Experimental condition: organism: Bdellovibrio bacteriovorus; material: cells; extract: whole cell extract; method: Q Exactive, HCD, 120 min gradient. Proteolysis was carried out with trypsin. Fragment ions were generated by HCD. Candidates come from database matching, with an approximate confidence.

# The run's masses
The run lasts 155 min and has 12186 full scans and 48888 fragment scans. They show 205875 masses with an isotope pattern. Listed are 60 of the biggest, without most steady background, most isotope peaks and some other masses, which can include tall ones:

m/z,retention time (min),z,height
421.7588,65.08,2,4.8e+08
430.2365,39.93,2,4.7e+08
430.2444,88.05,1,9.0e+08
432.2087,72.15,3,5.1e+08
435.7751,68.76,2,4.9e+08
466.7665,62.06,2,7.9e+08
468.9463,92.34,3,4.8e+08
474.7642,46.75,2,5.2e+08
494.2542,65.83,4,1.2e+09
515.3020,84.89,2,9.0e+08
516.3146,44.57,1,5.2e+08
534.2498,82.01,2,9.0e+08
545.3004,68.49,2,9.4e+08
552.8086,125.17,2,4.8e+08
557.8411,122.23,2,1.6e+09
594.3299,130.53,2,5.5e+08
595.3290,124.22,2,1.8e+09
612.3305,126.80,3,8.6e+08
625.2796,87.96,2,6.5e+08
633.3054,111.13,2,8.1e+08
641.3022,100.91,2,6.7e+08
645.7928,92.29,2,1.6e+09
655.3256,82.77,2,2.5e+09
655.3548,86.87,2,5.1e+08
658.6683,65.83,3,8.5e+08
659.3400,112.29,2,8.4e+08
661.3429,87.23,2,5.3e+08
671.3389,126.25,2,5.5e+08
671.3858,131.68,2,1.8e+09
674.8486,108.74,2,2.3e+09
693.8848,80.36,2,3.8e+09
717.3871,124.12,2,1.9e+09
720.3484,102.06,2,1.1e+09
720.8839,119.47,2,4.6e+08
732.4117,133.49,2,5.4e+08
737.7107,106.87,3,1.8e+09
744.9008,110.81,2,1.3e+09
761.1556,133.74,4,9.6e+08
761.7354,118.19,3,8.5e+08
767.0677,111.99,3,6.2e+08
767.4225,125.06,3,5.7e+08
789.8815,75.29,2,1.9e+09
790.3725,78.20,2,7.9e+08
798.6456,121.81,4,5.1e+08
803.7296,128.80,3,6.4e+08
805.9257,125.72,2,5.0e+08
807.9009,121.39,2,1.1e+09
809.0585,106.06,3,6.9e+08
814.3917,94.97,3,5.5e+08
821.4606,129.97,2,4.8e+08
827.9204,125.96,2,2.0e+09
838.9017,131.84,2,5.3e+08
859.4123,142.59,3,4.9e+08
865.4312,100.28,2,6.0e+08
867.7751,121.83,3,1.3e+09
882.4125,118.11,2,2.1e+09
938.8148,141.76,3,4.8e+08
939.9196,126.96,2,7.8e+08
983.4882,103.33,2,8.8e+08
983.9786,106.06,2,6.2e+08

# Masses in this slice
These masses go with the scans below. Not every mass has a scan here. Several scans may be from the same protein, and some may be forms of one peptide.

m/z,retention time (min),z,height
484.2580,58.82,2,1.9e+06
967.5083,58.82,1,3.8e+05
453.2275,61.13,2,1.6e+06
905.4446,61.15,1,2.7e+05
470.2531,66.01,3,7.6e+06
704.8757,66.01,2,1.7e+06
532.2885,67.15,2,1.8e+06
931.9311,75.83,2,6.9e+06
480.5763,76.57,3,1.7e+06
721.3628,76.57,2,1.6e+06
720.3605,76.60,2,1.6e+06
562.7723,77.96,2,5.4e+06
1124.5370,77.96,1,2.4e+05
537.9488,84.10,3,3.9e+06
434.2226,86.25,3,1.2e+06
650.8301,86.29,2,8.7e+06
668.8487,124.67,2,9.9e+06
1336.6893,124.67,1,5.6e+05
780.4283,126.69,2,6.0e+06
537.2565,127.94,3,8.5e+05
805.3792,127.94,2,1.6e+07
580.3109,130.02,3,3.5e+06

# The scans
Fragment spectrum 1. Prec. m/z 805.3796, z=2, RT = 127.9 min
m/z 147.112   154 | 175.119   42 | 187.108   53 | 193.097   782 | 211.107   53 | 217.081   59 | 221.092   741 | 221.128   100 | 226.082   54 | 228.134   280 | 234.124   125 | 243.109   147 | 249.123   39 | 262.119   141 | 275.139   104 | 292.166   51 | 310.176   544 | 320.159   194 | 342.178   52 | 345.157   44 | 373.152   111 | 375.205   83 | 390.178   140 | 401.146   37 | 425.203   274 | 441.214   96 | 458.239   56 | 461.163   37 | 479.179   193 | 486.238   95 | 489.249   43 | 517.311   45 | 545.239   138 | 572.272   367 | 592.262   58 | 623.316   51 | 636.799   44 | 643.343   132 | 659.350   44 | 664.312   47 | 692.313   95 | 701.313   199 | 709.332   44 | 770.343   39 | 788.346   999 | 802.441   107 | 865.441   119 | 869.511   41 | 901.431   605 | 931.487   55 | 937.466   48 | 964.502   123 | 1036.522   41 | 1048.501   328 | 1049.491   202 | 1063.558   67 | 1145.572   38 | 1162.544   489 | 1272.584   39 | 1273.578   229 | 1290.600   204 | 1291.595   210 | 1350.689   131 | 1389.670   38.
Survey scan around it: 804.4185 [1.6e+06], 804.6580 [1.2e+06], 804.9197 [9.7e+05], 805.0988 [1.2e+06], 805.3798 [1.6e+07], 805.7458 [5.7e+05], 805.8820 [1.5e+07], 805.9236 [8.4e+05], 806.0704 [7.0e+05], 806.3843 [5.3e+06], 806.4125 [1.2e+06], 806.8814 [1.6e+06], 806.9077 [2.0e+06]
Matched peaks: 147.112 -> y1 +K, 310.176 -> y2 +Y, 425.203 -> y3 +D, 572.272 -> y4 +F, 701.313 -> y5 +E, 788.346 -> y6 +S, 901.431 -> y7 +I, 1048.501 -> y8 +F, 1162.544 -> y9 +N, 1290.600 -> y10 +Q, 1389.670 -> y11 +V, 221.092 -> b2 +GY, 320.159 -> b3 +V, 709.332 -> b6 +QNF, 770.343 -> y6-H2O, 1272.584 -> y10-H2O, 1273.578 -> y10-NH3, 636.799 -> y10-H2O++, 545.239 -> b5-NH3, 193.097 -> a2, 292.166 -> a3, 217.081 -> internal-SE, 228.134 -> internal-VQ, 234.124 -> internal-NF-CO, 243.109 -> internal-QN, 262.119 -> internal-NF, 342.178 -> internal-VQN, 375.205 -> internal-NFI, 390.178 -> internal-QNF, 479.179 -> internal-SEFD, 489.249 -> internal-VQNF, 1291.595 -> y10 iso1
Candidate: GYVQNFISEFDYK
Conf.: 99%
Competing matches: none found
Source protein: Phenol 2-monooxygenase (Bd2437, Q6MKF7)

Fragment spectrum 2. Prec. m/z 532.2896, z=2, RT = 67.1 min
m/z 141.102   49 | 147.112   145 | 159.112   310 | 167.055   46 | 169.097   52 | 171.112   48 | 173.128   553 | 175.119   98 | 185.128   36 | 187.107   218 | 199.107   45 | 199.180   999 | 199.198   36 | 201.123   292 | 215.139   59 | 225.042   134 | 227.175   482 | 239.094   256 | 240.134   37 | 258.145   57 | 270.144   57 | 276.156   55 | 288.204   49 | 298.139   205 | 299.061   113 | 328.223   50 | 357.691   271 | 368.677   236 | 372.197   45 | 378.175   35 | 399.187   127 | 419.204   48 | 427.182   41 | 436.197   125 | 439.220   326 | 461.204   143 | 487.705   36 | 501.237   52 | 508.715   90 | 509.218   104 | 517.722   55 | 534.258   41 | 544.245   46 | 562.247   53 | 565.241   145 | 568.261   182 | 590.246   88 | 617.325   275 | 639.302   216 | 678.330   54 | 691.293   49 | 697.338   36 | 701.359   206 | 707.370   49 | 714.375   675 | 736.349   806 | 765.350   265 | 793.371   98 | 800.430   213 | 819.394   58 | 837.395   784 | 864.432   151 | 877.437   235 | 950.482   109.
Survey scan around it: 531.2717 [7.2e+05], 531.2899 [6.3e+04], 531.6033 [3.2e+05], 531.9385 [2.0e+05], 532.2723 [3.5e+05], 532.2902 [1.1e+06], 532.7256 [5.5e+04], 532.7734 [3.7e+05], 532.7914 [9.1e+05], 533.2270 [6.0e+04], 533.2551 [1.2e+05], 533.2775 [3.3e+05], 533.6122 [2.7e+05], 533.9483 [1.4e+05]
Matched peaks: 147.112 -> y1 +K, 276.156 -> y2 +E, 439.220 -> y3 +Y, 568.261 -> y4 +E, 639.302 -> y5 +A, 736.349 -> y6 +P, 368.677 -> y6++, 837.395 -> y7 +T, 419.204 -> y7++, 950.482 -> y8 +I, 227.175 -> b2 +II, 328.223 -> b3 +T, 258.145 -> y2-H2O, 819.394 -> y7-H2O, 199.180 -> a2, 141.102 -> internal-PA-CO, 169.097 -> internal-PA, 171.112 -> internal-TP-CO, 199.107 -> internal-TP, 215.139 -> internal-IT, 270.144 -> internal-TPA, 298.139 -> internal-PAE, 399.187 -> internal-TPAE, 461.204 -> internal-PAEY, 590.246 -> internal-PAEYE
Candidate: IITPAEYEK
Conf.: 99%
Competing matches: none found
Source protein: Uncharacterized protein (B9G79_02030, A0A1Z3N4M4)

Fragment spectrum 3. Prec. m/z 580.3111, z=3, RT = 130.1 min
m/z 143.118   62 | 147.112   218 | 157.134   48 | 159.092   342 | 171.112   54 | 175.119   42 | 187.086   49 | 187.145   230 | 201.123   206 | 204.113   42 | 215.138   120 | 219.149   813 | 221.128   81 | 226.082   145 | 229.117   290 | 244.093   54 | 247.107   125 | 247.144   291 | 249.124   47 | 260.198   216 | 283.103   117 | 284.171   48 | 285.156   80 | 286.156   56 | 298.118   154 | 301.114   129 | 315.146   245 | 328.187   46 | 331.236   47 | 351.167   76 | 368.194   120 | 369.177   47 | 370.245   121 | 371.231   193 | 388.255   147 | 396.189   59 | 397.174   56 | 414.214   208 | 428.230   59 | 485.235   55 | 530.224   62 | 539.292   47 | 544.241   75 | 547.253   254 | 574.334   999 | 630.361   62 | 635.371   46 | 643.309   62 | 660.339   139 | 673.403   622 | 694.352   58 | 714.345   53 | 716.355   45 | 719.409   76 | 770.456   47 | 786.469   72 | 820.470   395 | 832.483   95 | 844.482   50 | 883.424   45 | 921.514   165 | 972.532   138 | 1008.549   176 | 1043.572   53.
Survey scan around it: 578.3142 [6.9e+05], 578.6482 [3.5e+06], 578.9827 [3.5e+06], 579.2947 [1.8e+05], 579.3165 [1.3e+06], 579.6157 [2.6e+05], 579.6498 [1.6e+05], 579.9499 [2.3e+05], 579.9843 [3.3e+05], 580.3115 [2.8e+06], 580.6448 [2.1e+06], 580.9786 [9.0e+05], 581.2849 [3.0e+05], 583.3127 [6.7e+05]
Matched peaks: 147.112 -> y1 +K, 260.198 -> y2 +L, 388.255 -> y3 +Q, 574.334 -> y4 +W, 673.403 -> y5 +V, 820.470 -> y6 +F, 921.514 -> y7 +T, 1008.549 -> y8 +S, 247.144 -> b2 +FV, 547.253 -> b5 +ENG, 660.339 -> b6 +L, 370.245 -> y3-H2O, 371.231 -> y3-NH3, 530.224 -> b5-NH3, 643.309 -> b6-NH3, 714.345 -> b7-NH3, 219.149 -> a2, 143.118 -> internal-GL-CO, 171.112 -> internal-GL, 201.123 -> internal-VE-CO, 221.128 -> internal-TF-CO, 226.082 -> internal-EN-H2O, 229.117 -> internal-VE, 244.093 -> internal-EN, 249.124 -> internal-TF, 283.103 -> internal-ENG-H2O, 285.156 -> internal-NGL, 286.156 -> internal-VW, 301.114 -> internal-ENG, 315.146 -> internal-WQ, 414.214 -> internal-VWQ, 428.230 -> internal-WQL, 159.092 -> imm(W)
Candidate: FVENGLASTFVWQLK
Conf.: 99%
Competing matches: none found
Source protein: Phenol 2-monooxygenase (Bd2437, Q6MKF7)

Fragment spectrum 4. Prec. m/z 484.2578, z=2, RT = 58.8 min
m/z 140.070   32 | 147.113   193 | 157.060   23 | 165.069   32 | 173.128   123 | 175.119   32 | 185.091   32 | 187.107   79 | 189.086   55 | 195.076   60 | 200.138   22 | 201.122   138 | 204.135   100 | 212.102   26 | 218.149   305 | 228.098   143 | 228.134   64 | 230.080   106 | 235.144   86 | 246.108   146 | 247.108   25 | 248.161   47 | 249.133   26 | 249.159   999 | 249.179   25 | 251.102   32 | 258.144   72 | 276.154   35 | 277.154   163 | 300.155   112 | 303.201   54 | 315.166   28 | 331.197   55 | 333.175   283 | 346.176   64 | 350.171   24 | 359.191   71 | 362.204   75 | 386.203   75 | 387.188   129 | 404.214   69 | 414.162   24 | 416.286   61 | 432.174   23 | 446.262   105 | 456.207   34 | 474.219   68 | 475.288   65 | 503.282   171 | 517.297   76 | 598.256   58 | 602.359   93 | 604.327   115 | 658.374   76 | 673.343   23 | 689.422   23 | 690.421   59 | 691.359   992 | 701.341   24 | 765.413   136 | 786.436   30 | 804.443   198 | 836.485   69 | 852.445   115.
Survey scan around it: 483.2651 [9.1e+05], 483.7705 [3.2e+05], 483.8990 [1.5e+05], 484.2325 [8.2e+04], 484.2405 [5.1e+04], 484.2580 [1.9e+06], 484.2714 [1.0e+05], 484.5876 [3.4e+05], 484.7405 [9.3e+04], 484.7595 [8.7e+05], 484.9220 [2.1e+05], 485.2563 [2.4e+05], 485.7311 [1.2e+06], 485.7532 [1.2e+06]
Matched peaks: 147.113 -> y1 +K, 218.149 -> y2 +A, 333.175 -> y3 +D, 446.262 -> y4 +I, 517.297 -> y5 +A, 604.327 -> y6 +S, 691.359 -> y7 +S, 804.443 -> y8 +L, 277.154 -> b2 +YL, 200.138 -> y2-H2O, 201.122 -> y2-NH3, 315.166 -> y3-H2O, 673.343 -> y7-H2O, 786.436 -> y8-H2O, 346.176 -> b3-H2O, 249.159 -> a2, 228.098 -> internal-SSA-H2O, 246.108 -> internal-SSA, 300.155 -> internal-AID, 359.191 -> internal-LSSA, 387.188 -> internal-SAID
Candidate: YLSSAIDAK
Conf.: 99%
Competing matches: none found
Source protein: Uncharacterized protein (B9G79_02030, A0A1Z3N4M4)

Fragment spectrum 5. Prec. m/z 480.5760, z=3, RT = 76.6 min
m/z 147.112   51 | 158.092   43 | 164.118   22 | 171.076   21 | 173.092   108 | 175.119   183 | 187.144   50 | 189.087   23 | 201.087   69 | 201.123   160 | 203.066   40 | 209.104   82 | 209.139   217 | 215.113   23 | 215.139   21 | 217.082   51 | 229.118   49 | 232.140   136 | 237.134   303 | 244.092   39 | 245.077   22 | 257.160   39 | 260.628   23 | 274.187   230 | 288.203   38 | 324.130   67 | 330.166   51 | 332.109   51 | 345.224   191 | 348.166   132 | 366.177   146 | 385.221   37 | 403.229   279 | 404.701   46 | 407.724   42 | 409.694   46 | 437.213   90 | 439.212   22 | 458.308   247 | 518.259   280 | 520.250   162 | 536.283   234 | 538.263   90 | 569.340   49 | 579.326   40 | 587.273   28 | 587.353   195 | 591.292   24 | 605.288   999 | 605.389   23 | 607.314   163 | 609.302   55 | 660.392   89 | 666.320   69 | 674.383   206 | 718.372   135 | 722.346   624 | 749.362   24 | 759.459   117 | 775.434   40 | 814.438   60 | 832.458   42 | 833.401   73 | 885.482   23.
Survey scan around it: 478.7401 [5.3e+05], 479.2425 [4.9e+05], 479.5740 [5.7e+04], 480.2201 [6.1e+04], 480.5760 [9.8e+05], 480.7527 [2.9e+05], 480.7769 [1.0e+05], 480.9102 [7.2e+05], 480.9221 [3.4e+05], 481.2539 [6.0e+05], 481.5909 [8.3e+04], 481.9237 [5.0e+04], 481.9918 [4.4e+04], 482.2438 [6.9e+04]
Matched peaks: 175.119 -> y1 +R, 274.187 -> y2 +V, 403.229 -> y3 +E, 518.259 -> y4 +D, 605.288 -> y5 +S, 718.372 -> y6 +I, 833.401 -> y7 +D, 237.134 -> b2 +HV, 366.177 -> b3 +E, 536.283 -> b5 +LG, 607.314 -> b6 +A, 722.346 -> b7 +D, 158.092 -> y1-NH3, 257.160 -> y2-NH3, 385.221 -> y3-H2O, 587.273 -> y5-H2O, 348.166 -> b3-H2O, 209.139 -> a2, 579.326 -> a6, 201.123 -> internal-IS, 203.066 -> internal-SD, 217.082 -> internal-DE-CO, 229.118 -> internal-VE, 244.092 -> internal-GAD, 245.077 -> internal-DE, 332.109 -> internal-SDE
Candidate: HVELGADISDEVR
Conf.: 99%
Competing matches: none found
Source protein: UDP-3-O-acyl-N-acetylglucosamine deacetylase (lpxC, Q6MKC0)

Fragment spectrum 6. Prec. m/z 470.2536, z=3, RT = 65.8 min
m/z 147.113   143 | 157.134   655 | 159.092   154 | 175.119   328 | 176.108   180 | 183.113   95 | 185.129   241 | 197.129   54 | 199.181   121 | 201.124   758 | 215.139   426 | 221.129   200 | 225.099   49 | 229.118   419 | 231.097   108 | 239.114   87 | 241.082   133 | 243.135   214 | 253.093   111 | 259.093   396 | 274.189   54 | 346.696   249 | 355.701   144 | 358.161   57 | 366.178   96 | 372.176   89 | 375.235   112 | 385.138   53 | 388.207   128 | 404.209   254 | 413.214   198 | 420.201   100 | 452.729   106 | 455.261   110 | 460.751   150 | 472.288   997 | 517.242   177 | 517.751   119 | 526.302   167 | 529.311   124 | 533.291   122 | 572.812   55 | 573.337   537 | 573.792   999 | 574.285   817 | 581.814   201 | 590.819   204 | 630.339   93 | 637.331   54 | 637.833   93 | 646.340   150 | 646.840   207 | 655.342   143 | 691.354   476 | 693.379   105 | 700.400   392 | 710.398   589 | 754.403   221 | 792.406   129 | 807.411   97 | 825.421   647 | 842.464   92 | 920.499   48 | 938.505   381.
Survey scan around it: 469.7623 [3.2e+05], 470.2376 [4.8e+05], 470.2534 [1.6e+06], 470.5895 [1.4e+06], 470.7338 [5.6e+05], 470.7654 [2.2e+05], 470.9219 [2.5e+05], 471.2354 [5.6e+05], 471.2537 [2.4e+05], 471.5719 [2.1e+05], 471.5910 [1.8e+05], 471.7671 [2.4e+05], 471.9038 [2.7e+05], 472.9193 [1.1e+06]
Matched peaks: 175.119 -> y1 +R, 274.189 -> y2 +V, 375.235 -> y3 +T, 472.288 -> y4 +P, 573.337 -> y5 +T, 710.398 -> y6 +H, 355.701 -> y6++, 825.421 -> y7 +D, 413.214 -> y7++, 938.505 -> y8 +I, 526.302 -> y9++ +I, 590.819 -> y10++ +E, 655.342 -> y11++ +E, 229.118 -> b2 +VE, 358.161 -> b3 +E, 455.261 -> y4-NH3, 346.696 -> y6-H2O++, 807.411 -> y7-H2O, 404.209 -> y7-H2O++, 920.499 -> y8-H2O, 460.751 -> y8-H2O++, 581.814 -> y10-H2O++, 646.340 -> y11-H2O++, 201.124 -> a2, 215.139 -> internal-EI-CO, 225.099 -> internal-DH-CO, 231.097 -> internal-EE-CO, 239.114 -> internal-HT, 241.082 -> internal-EE-H2O, 243.135 -> internal-EI, 253.093 -> internal-DH, 259.093 -> internal-EE, 366.178 -> internal-IDH, 372.176 -> internal-EEI, 646.840 -> y11-H2O++ iso1
Candidate: VEEIIDHTPTVR
Conf.: 99%
Competing matches: none found
Source protein: Phenol 2-monooxygenase (Bd2437, Q6MKF7)

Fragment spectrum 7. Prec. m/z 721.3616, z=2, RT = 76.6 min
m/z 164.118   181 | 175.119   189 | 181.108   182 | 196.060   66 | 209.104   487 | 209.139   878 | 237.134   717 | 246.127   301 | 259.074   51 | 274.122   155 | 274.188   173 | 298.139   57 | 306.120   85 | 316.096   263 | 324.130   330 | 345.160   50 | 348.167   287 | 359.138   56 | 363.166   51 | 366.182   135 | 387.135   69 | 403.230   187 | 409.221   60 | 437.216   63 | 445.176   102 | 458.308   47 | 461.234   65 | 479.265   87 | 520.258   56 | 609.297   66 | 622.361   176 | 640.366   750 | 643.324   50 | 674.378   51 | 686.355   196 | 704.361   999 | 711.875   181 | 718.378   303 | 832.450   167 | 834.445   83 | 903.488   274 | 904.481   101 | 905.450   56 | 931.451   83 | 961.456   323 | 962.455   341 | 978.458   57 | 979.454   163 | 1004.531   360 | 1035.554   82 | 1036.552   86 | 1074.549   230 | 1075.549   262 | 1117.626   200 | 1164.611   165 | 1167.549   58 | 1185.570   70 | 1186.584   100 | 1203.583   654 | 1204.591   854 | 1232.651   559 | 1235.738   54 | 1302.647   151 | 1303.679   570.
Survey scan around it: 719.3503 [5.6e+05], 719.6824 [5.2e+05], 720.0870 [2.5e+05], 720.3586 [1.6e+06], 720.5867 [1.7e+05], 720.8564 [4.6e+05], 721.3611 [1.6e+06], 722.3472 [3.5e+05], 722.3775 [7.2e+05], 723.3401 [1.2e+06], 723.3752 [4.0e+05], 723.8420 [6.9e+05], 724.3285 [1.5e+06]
Matched peaks: 175.119 -> y1 +R, 274.188 -> y2 +V, 403.230 -> y3 +E, 718.378 -> y6 +ISD, 961.456 -> y9 +GAD, 1074.549 -> y10 +L, 1203.583 -> y11 +E, 1302.647 -> y12 +V, 237.134 -> b2 +HV, 366.182 -> b3 +E, 479.265 -> b4 +L, 1185.570 -> y11-H2O, 643.324 -> y12-NH3++, 348.167 -> b3-H2O, 409.221 -> b8-H2O++, 209.139 -> a2, 962.455 -> y9 iso1, 1075.549 -> y10 iso1, 1204.591 -> y11 iso1
Candidate: HVELGADISDEVR isolated at M+2
Conf.: 99%
Competing matches: none found
Source protein: UDP-3-O-acyl-N-acetylglucosamine deacetylase (lpxC, Q6MKC0)

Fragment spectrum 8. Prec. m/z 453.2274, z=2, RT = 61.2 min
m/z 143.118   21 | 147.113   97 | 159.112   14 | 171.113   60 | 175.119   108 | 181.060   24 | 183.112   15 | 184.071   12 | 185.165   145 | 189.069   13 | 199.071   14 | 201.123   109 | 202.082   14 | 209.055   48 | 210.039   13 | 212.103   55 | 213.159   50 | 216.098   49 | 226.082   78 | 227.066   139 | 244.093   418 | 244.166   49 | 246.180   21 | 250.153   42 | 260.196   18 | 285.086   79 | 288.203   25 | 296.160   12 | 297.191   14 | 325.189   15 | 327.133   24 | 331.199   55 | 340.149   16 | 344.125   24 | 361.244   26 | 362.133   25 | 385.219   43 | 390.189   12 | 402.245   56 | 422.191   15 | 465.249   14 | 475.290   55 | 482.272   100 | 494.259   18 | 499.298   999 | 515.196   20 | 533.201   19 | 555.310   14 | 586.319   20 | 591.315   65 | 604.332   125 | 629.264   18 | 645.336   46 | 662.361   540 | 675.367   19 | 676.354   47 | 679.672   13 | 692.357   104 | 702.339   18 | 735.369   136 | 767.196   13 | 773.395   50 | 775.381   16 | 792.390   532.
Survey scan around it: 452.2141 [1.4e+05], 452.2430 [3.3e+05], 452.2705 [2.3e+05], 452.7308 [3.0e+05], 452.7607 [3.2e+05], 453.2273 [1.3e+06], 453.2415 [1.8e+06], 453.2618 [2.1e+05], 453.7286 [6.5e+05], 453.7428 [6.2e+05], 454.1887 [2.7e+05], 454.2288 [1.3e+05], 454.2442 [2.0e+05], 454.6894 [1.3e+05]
Matched peaks: 175.119 -> y1 +R, 288.203 -> y2 +L, 402.245 -> y3 +N, 499.298 -> y4 +P, 250.153 -> y4++, 662.361 -> y5 +Y, 244.093 -> b2 +DQ, 385.219 -> y3-NH3, 482.272 -> y4-NH3, 645.336 -> y5-NH3, 773.395 -> y6-NH3, 226.082 -> b2-H2O, 227.066 -> b2-NH3, 216.098 -> a2, 212.103 -> internal-PN, 325.189 -> internal-PNL
Candidate: DQYPNLR
Conf.: 99%
Competing matches: none found
Source protein: Phenol 2-monooxygenase (Bd2437, Q6MKF7)
Apparently also in the isolation window: LGMENTLK (2+, m/z 453.24): 147.113 -> y1, 171.113 -> b2, 260.196 -> y2, 361.244 -> y3, 475.290 -> y4, 604.332 -> y5, 735.369 -> y6, 792.390 -> y7

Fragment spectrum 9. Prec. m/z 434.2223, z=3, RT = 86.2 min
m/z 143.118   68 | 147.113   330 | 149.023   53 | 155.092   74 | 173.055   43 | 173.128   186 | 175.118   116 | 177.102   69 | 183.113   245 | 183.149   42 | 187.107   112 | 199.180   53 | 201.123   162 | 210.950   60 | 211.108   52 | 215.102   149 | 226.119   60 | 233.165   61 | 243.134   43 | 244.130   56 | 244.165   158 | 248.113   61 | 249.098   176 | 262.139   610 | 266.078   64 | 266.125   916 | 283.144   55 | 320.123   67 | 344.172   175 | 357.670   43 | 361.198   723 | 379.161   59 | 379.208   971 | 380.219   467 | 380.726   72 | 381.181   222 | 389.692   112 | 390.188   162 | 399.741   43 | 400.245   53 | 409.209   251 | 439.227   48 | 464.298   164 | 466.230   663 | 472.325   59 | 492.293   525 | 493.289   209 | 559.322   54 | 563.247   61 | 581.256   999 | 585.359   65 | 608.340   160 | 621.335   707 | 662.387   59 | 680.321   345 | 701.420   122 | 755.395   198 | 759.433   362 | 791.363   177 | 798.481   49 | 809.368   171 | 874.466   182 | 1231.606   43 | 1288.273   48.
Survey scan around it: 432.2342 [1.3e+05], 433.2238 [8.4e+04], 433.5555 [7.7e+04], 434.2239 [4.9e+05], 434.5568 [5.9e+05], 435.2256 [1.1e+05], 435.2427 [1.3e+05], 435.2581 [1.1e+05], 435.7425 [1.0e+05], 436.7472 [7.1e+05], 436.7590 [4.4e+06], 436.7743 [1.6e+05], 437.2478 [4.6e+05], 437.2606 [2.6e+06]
Matched peaks: 147.113 -> y1 +K, 262.139 -> y2 +D, 409.209 -> y3 +F, 466.230 -> y4 +G, 581.256 -> y5 +D, 680.321 -> y6 +V, 809.368 -> y7 +E, 266.125 -> b2 +HQ, 379.208 -> b3 +L, 492.293 -> b4 +L, 621.335 -> b5 +E, 244.130 -> y2-H2O, 563.247 -> y5-H2O, 791.363 -> y7-H2O, 248.113 -> b2-H2O, 249.098 -> b2-NH3, 361.198 -> b3-H2O, 464.298 -> a4, 173.055 -> internal-DG, 187.107 -> internal-VD-CO, 215.102 -> internal-VD, 243.134 -> internal-LE, 320.123 -> internal-DGF
Candidate: HQLLEVDGFDK
Conf.: 99%
Competing matches: none found
Source protein: Phenol 2-monooxygenase (Bd2437, Q6MKF7)

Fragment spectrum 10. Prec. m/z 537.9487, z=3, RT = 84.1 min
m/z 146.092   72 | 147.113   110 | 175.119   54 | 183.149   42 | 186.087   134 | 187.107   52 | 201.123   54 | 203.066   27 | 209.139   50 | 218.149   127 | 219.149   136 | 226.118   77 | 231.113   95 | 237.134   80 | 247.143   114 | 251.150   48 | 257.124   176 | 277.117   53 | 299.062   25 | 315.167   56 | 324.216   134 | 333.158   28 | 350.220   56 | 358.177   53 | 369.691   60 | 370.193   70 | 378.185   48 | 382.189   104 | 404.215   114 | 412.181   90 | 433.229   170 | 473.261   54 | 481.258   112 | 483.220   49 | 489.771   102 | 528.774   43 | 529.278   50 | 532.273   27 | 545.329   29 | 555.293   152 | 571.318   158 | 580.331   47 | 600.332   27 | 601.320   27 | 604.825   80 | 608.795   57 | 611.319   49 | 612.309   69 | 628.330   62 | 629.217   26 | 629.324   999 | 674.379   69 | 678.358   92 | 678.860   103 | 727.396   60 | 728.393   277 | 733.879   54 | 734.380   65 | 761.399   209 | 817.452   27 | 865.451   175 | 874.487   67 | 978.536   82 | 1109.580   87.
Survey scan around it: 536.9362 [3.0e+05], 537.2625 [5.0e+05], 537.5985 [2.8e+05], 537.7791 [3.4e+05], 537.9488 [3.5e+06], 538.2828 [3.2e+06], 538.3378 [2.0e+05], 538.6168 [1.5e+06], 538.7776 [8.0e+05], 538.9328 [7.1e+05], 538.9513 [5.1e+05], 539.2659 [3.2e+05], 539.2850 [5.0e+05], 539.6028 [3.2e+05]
Matched peaks: 147.113 -> y1 +K, 218.149 -> y2 +A, 404.215 -> y4 +GE, 532.273 -> y5 +Q, 629.324 -> y6 +P, 315.167 -> y6++, 728.393 -> y7 +V, 865.451 -> y8 +H, 433.229 -> y8++, 978.536 -> y9 +L, 489.771 -> y9++, 1109.580 -> y10 +M, 555.293 -> y10++, 678.358 -> y12++ +FV, 257.124 -> b3 +AGQ, 201.123 -> y2-NH3, 611.319 -> y6-H2O, 481.258 -> y9-NH3++, 733.879 -> y13-NH3++, 186.087 -> internal-GQ, 209.139 -> internal-HV-CO, 219.149 -> internal-FV-CO, 226.118 -> internal-PQ, 237.134 -> internal-HV, 247.143 -> internal-FV, 251.150 -> internal-LH, 333.158 -> internal-GQF, 350.220 -> internal-LHV, 378.185 -> internal-FVM, 382.189 -> internal-MLH, 412.181 -> internal-PQGE, 483.220 -> internal-PQGEA, 678.860 -> y12++ iso1, 734.380 -> y13-NH3++ iso1
Candidate: AGQFVMLHVPQGEAK
Conf.: 99%
Competing matches: none found
Source protein: Phenol 2-monooxygenase (Bd2437, Q6MKF7)

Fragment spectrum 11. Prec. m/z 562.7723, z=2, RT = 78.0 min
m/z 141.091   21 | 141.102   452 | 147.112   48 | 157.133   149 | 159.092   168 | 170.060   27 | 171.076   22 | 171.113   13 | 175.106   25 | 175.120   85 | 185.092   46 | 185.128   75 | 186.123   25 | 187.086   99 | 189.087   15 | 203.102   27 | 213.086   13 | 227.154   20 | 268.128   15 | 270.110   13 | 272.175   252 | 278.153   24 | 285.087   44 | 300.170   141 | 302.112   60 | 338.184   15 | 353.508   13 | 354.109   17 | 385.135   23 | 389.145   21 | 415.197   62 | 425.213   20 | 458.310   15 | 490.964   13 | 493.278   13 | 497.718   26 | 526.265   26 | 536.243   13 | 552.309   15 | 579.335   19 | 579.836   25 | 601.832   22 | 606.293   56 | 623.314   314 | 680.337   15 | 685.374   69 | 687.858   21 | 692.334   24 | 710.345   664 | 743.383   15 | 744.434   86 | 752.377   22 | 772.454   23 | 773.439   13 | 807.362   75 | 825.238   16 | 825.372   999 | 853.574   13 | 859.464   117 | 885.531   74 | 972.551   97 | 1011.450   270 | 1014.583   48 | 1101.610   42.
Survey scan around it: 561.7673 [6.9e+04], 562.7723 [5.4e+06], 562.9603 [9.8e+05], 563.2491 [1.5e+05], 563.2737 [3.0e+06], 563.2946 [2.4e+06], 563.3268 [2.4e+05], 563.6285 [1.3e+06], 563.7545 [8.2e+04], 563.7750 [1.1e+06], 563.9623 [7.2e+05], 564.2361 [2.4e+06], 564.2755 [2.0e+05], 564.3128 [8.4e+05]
Matched peaks: 175.120 -> y1 +R, 338.184 -> y2 +Y, 425.213 -> y3 +S, 526.265 -> y4 +T, 623.314 -> y5 +P, 710.345 -> y6 +S, 825.372 -> y7 +D, 1011.450 -> y8 +W, 300.170 -> b2 +IW, 415.197 -> b3 +D, 606.293 -> y5-NH3, 692.334 -> y6-H2O, 807.362 -> y7-H2O, 497.718 -> y8-NH3++, 272.175 -> a2, 171.076 -> internal-TS-H2O, 185.092 -> internal-SP, 189.087 -> internal-TS, 302.112 -> internal-WD, 389.145 -> internal-WDS, 159.092 -> imm(W)
Candidate: IWDSPTSYR
Conf.: 99%
Competing matches: none found
Source protein: UDP-3-O-acyl-N-acetylglucosamine deacetylase (lpxC, Q6MKC0)

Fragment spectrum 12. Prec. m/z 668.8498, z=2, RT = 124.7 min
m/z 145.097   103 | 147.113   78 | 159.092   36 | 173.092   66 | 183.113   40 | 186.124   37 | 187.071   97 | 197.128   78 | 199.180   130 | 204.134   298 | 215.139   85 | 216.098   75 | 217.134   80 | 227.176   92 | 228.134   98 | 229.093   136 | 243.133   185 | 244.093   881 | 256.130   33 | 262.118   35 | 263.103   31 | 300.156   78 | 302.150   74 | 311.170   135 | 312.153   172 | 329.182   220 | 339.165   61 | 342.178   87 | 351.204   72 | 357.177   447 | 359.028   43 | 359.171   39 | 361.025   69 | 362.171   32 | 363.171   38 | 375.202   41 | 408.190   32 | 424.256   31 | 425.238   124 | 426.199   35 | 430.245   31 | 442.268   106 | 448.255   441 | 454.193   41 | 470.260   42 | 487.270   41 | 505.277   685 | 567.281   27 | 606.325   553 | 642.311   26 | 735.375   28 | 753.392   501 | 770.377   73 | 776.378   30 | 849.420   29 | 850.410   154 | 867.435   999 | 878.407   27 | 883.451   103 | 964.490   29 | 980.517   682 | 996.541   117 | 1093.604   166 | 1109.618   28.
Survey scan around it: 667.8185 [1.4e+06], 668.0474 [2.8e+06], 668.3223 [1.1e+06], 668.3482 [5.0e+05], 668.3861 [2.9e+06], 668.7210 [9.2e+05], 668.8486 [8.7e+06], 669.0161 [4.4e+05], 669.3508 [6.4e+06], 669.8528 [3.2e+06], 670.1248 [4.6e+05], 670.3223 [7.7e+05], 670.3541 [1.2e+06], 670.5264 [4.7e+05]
Matched peaks: 147.113 -> y1 +K, 204.134 -> y2 +G, 351.204 -> y3 +F, 448.255 -> y4 +P, 505.277 -> y5 +G, 606.325 -> y6 +T, 753.392 -> y7 +F, 867.435 -> y8 +N, 980.517 -> y9 +L, 1093.604 -> y10 +L, 244.093 -> b3 +GGE, 357.177 -> b4 +L, 470.260 -> b5 +L, 186.124 -> y2-H2O, 430.245 -> y4-H2O, 735.375 -> y7-H2O, 849.420 -> y8-H2O, 850.410 -> y8-NH3, 339.165 -> b4-H2O, 567.281 -> b6-NH3, 216.098 -> a3, 329.182 -> a4, 442.268 -> a5, 187.071 -> internal-GE, 199.180 -> internal-LL-CO, 215.139 -> internal-EL-CO, 227.176 -> internal-LL, 228.134 -> internal-LN, 243.133 -> internal-EL, 256.130 -> internal-TGP, 262.118 -> internal-NF, 300.156 -> internal-GEL, 302.150 -> internal-GPF, 359.171 -> internal-GPFG, 375.202 -> internal-LNF
Candidate: GGELLNFTGPFGK
Conf.: 85%
Competing matches: GGELINFTGPFGK, 10%
I/L variants: identical fragment masses.
Source protein: Phenol 2-monooxygenase (Bd2437, Q6MKF7)

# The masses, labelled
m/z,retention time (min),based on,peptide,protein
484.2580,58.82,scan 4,YLSSAIDAK,Uncharacterized protein (A0A1Z3N4M4)
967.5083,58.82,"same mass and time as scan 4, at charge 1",YLSSAIDAK,Uncharacterized protein (A0A1Z3N4M4)
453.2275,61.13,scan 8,DQYPNLR,Phenol 2-monooxygenase (Q6MKF7)
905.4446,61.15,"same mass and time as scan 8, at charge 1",DQYPNLR,Phenol 2-monooxygenase (Q6MKF7)
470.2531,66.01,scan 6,VEEIIDHTPTVR,Phenol 2-monooxygenase (Q6MKF7)
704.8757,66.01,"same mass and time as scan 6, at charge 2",VEEIIDHTPTVR,Phenol 2-monooxygenase (Q6MKF7)
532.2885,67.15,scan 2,IITPAEYEK,Uncharacterized protein (A0A1Z3N4M4)
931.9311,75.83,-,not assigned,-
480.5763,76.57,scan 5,HVELGADISDEVR,lpxC
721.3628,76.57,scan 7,HVELGADISDEVR isolated at M+2,lpxC
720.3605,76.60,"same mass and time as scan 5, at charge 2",HVELGADISDEVR,lpxC
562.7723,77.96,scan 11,IWDSPTSYR,lpxC
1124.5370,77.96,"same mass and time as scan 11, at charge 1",IWDSPTSYR,lpxC
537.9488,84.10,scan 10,AGQFVMLHVPQGEAK,Phenol 2-monooxygenase (Q6MKF7)
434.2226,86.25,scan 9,HQLLEVDGFDK,Phenol 2-monooxygenase (Q6MKF7)
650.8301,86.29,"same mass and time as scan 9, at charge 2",HQLLEVDGFDK,Phenol 2-monooxygenase (Q6MKF7)
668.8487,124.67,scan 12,GGELLNFTGPFGK,Phenol 2-monooxygenase (Q6MKF7)
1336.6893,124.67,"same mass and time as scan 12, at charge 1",GGELLNFTGPFGK,Phenol 2-monooxygenase (Q6MKF7)
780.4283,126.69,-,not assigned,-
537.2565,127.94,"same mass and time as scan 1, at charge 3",GYVQNFISEFDYK,Phenol 2-monooxygenase (Q6MKF7)
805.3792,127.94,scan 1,GYVQNFISEFDYK,Phenol 2-monooxygenase (Q6MKF7)
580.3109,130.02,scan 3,FVENGLASTFVWQLK,Phenol 2-monooxygenase (Q6MKF7)

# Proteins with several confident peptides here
- Scans 1, 3, 6, 8, 9, 10 and 12: 7 peptides of Phenol 2-monooxygenase (Bd2437, Q6MKF7). These scans cover residues 12-23, 39-53, 77-104, 136-142, 189-201 and 221-231 of its 240 residues.
- Scans 2 and 4: 2 peptides of Uncharacterized protein (B9G79_02030, A0A1Z3N4M4). These scans cover residues 198-206 and 262-270 of its 350 residues.
- Scans 5, 7 and 11: 2 peptides of UDP-3-O-acyl-N-acetylglucosamine deacetylase (lpxC, Q6MKC0). These scans cover residues 272-293 of its 302 residues.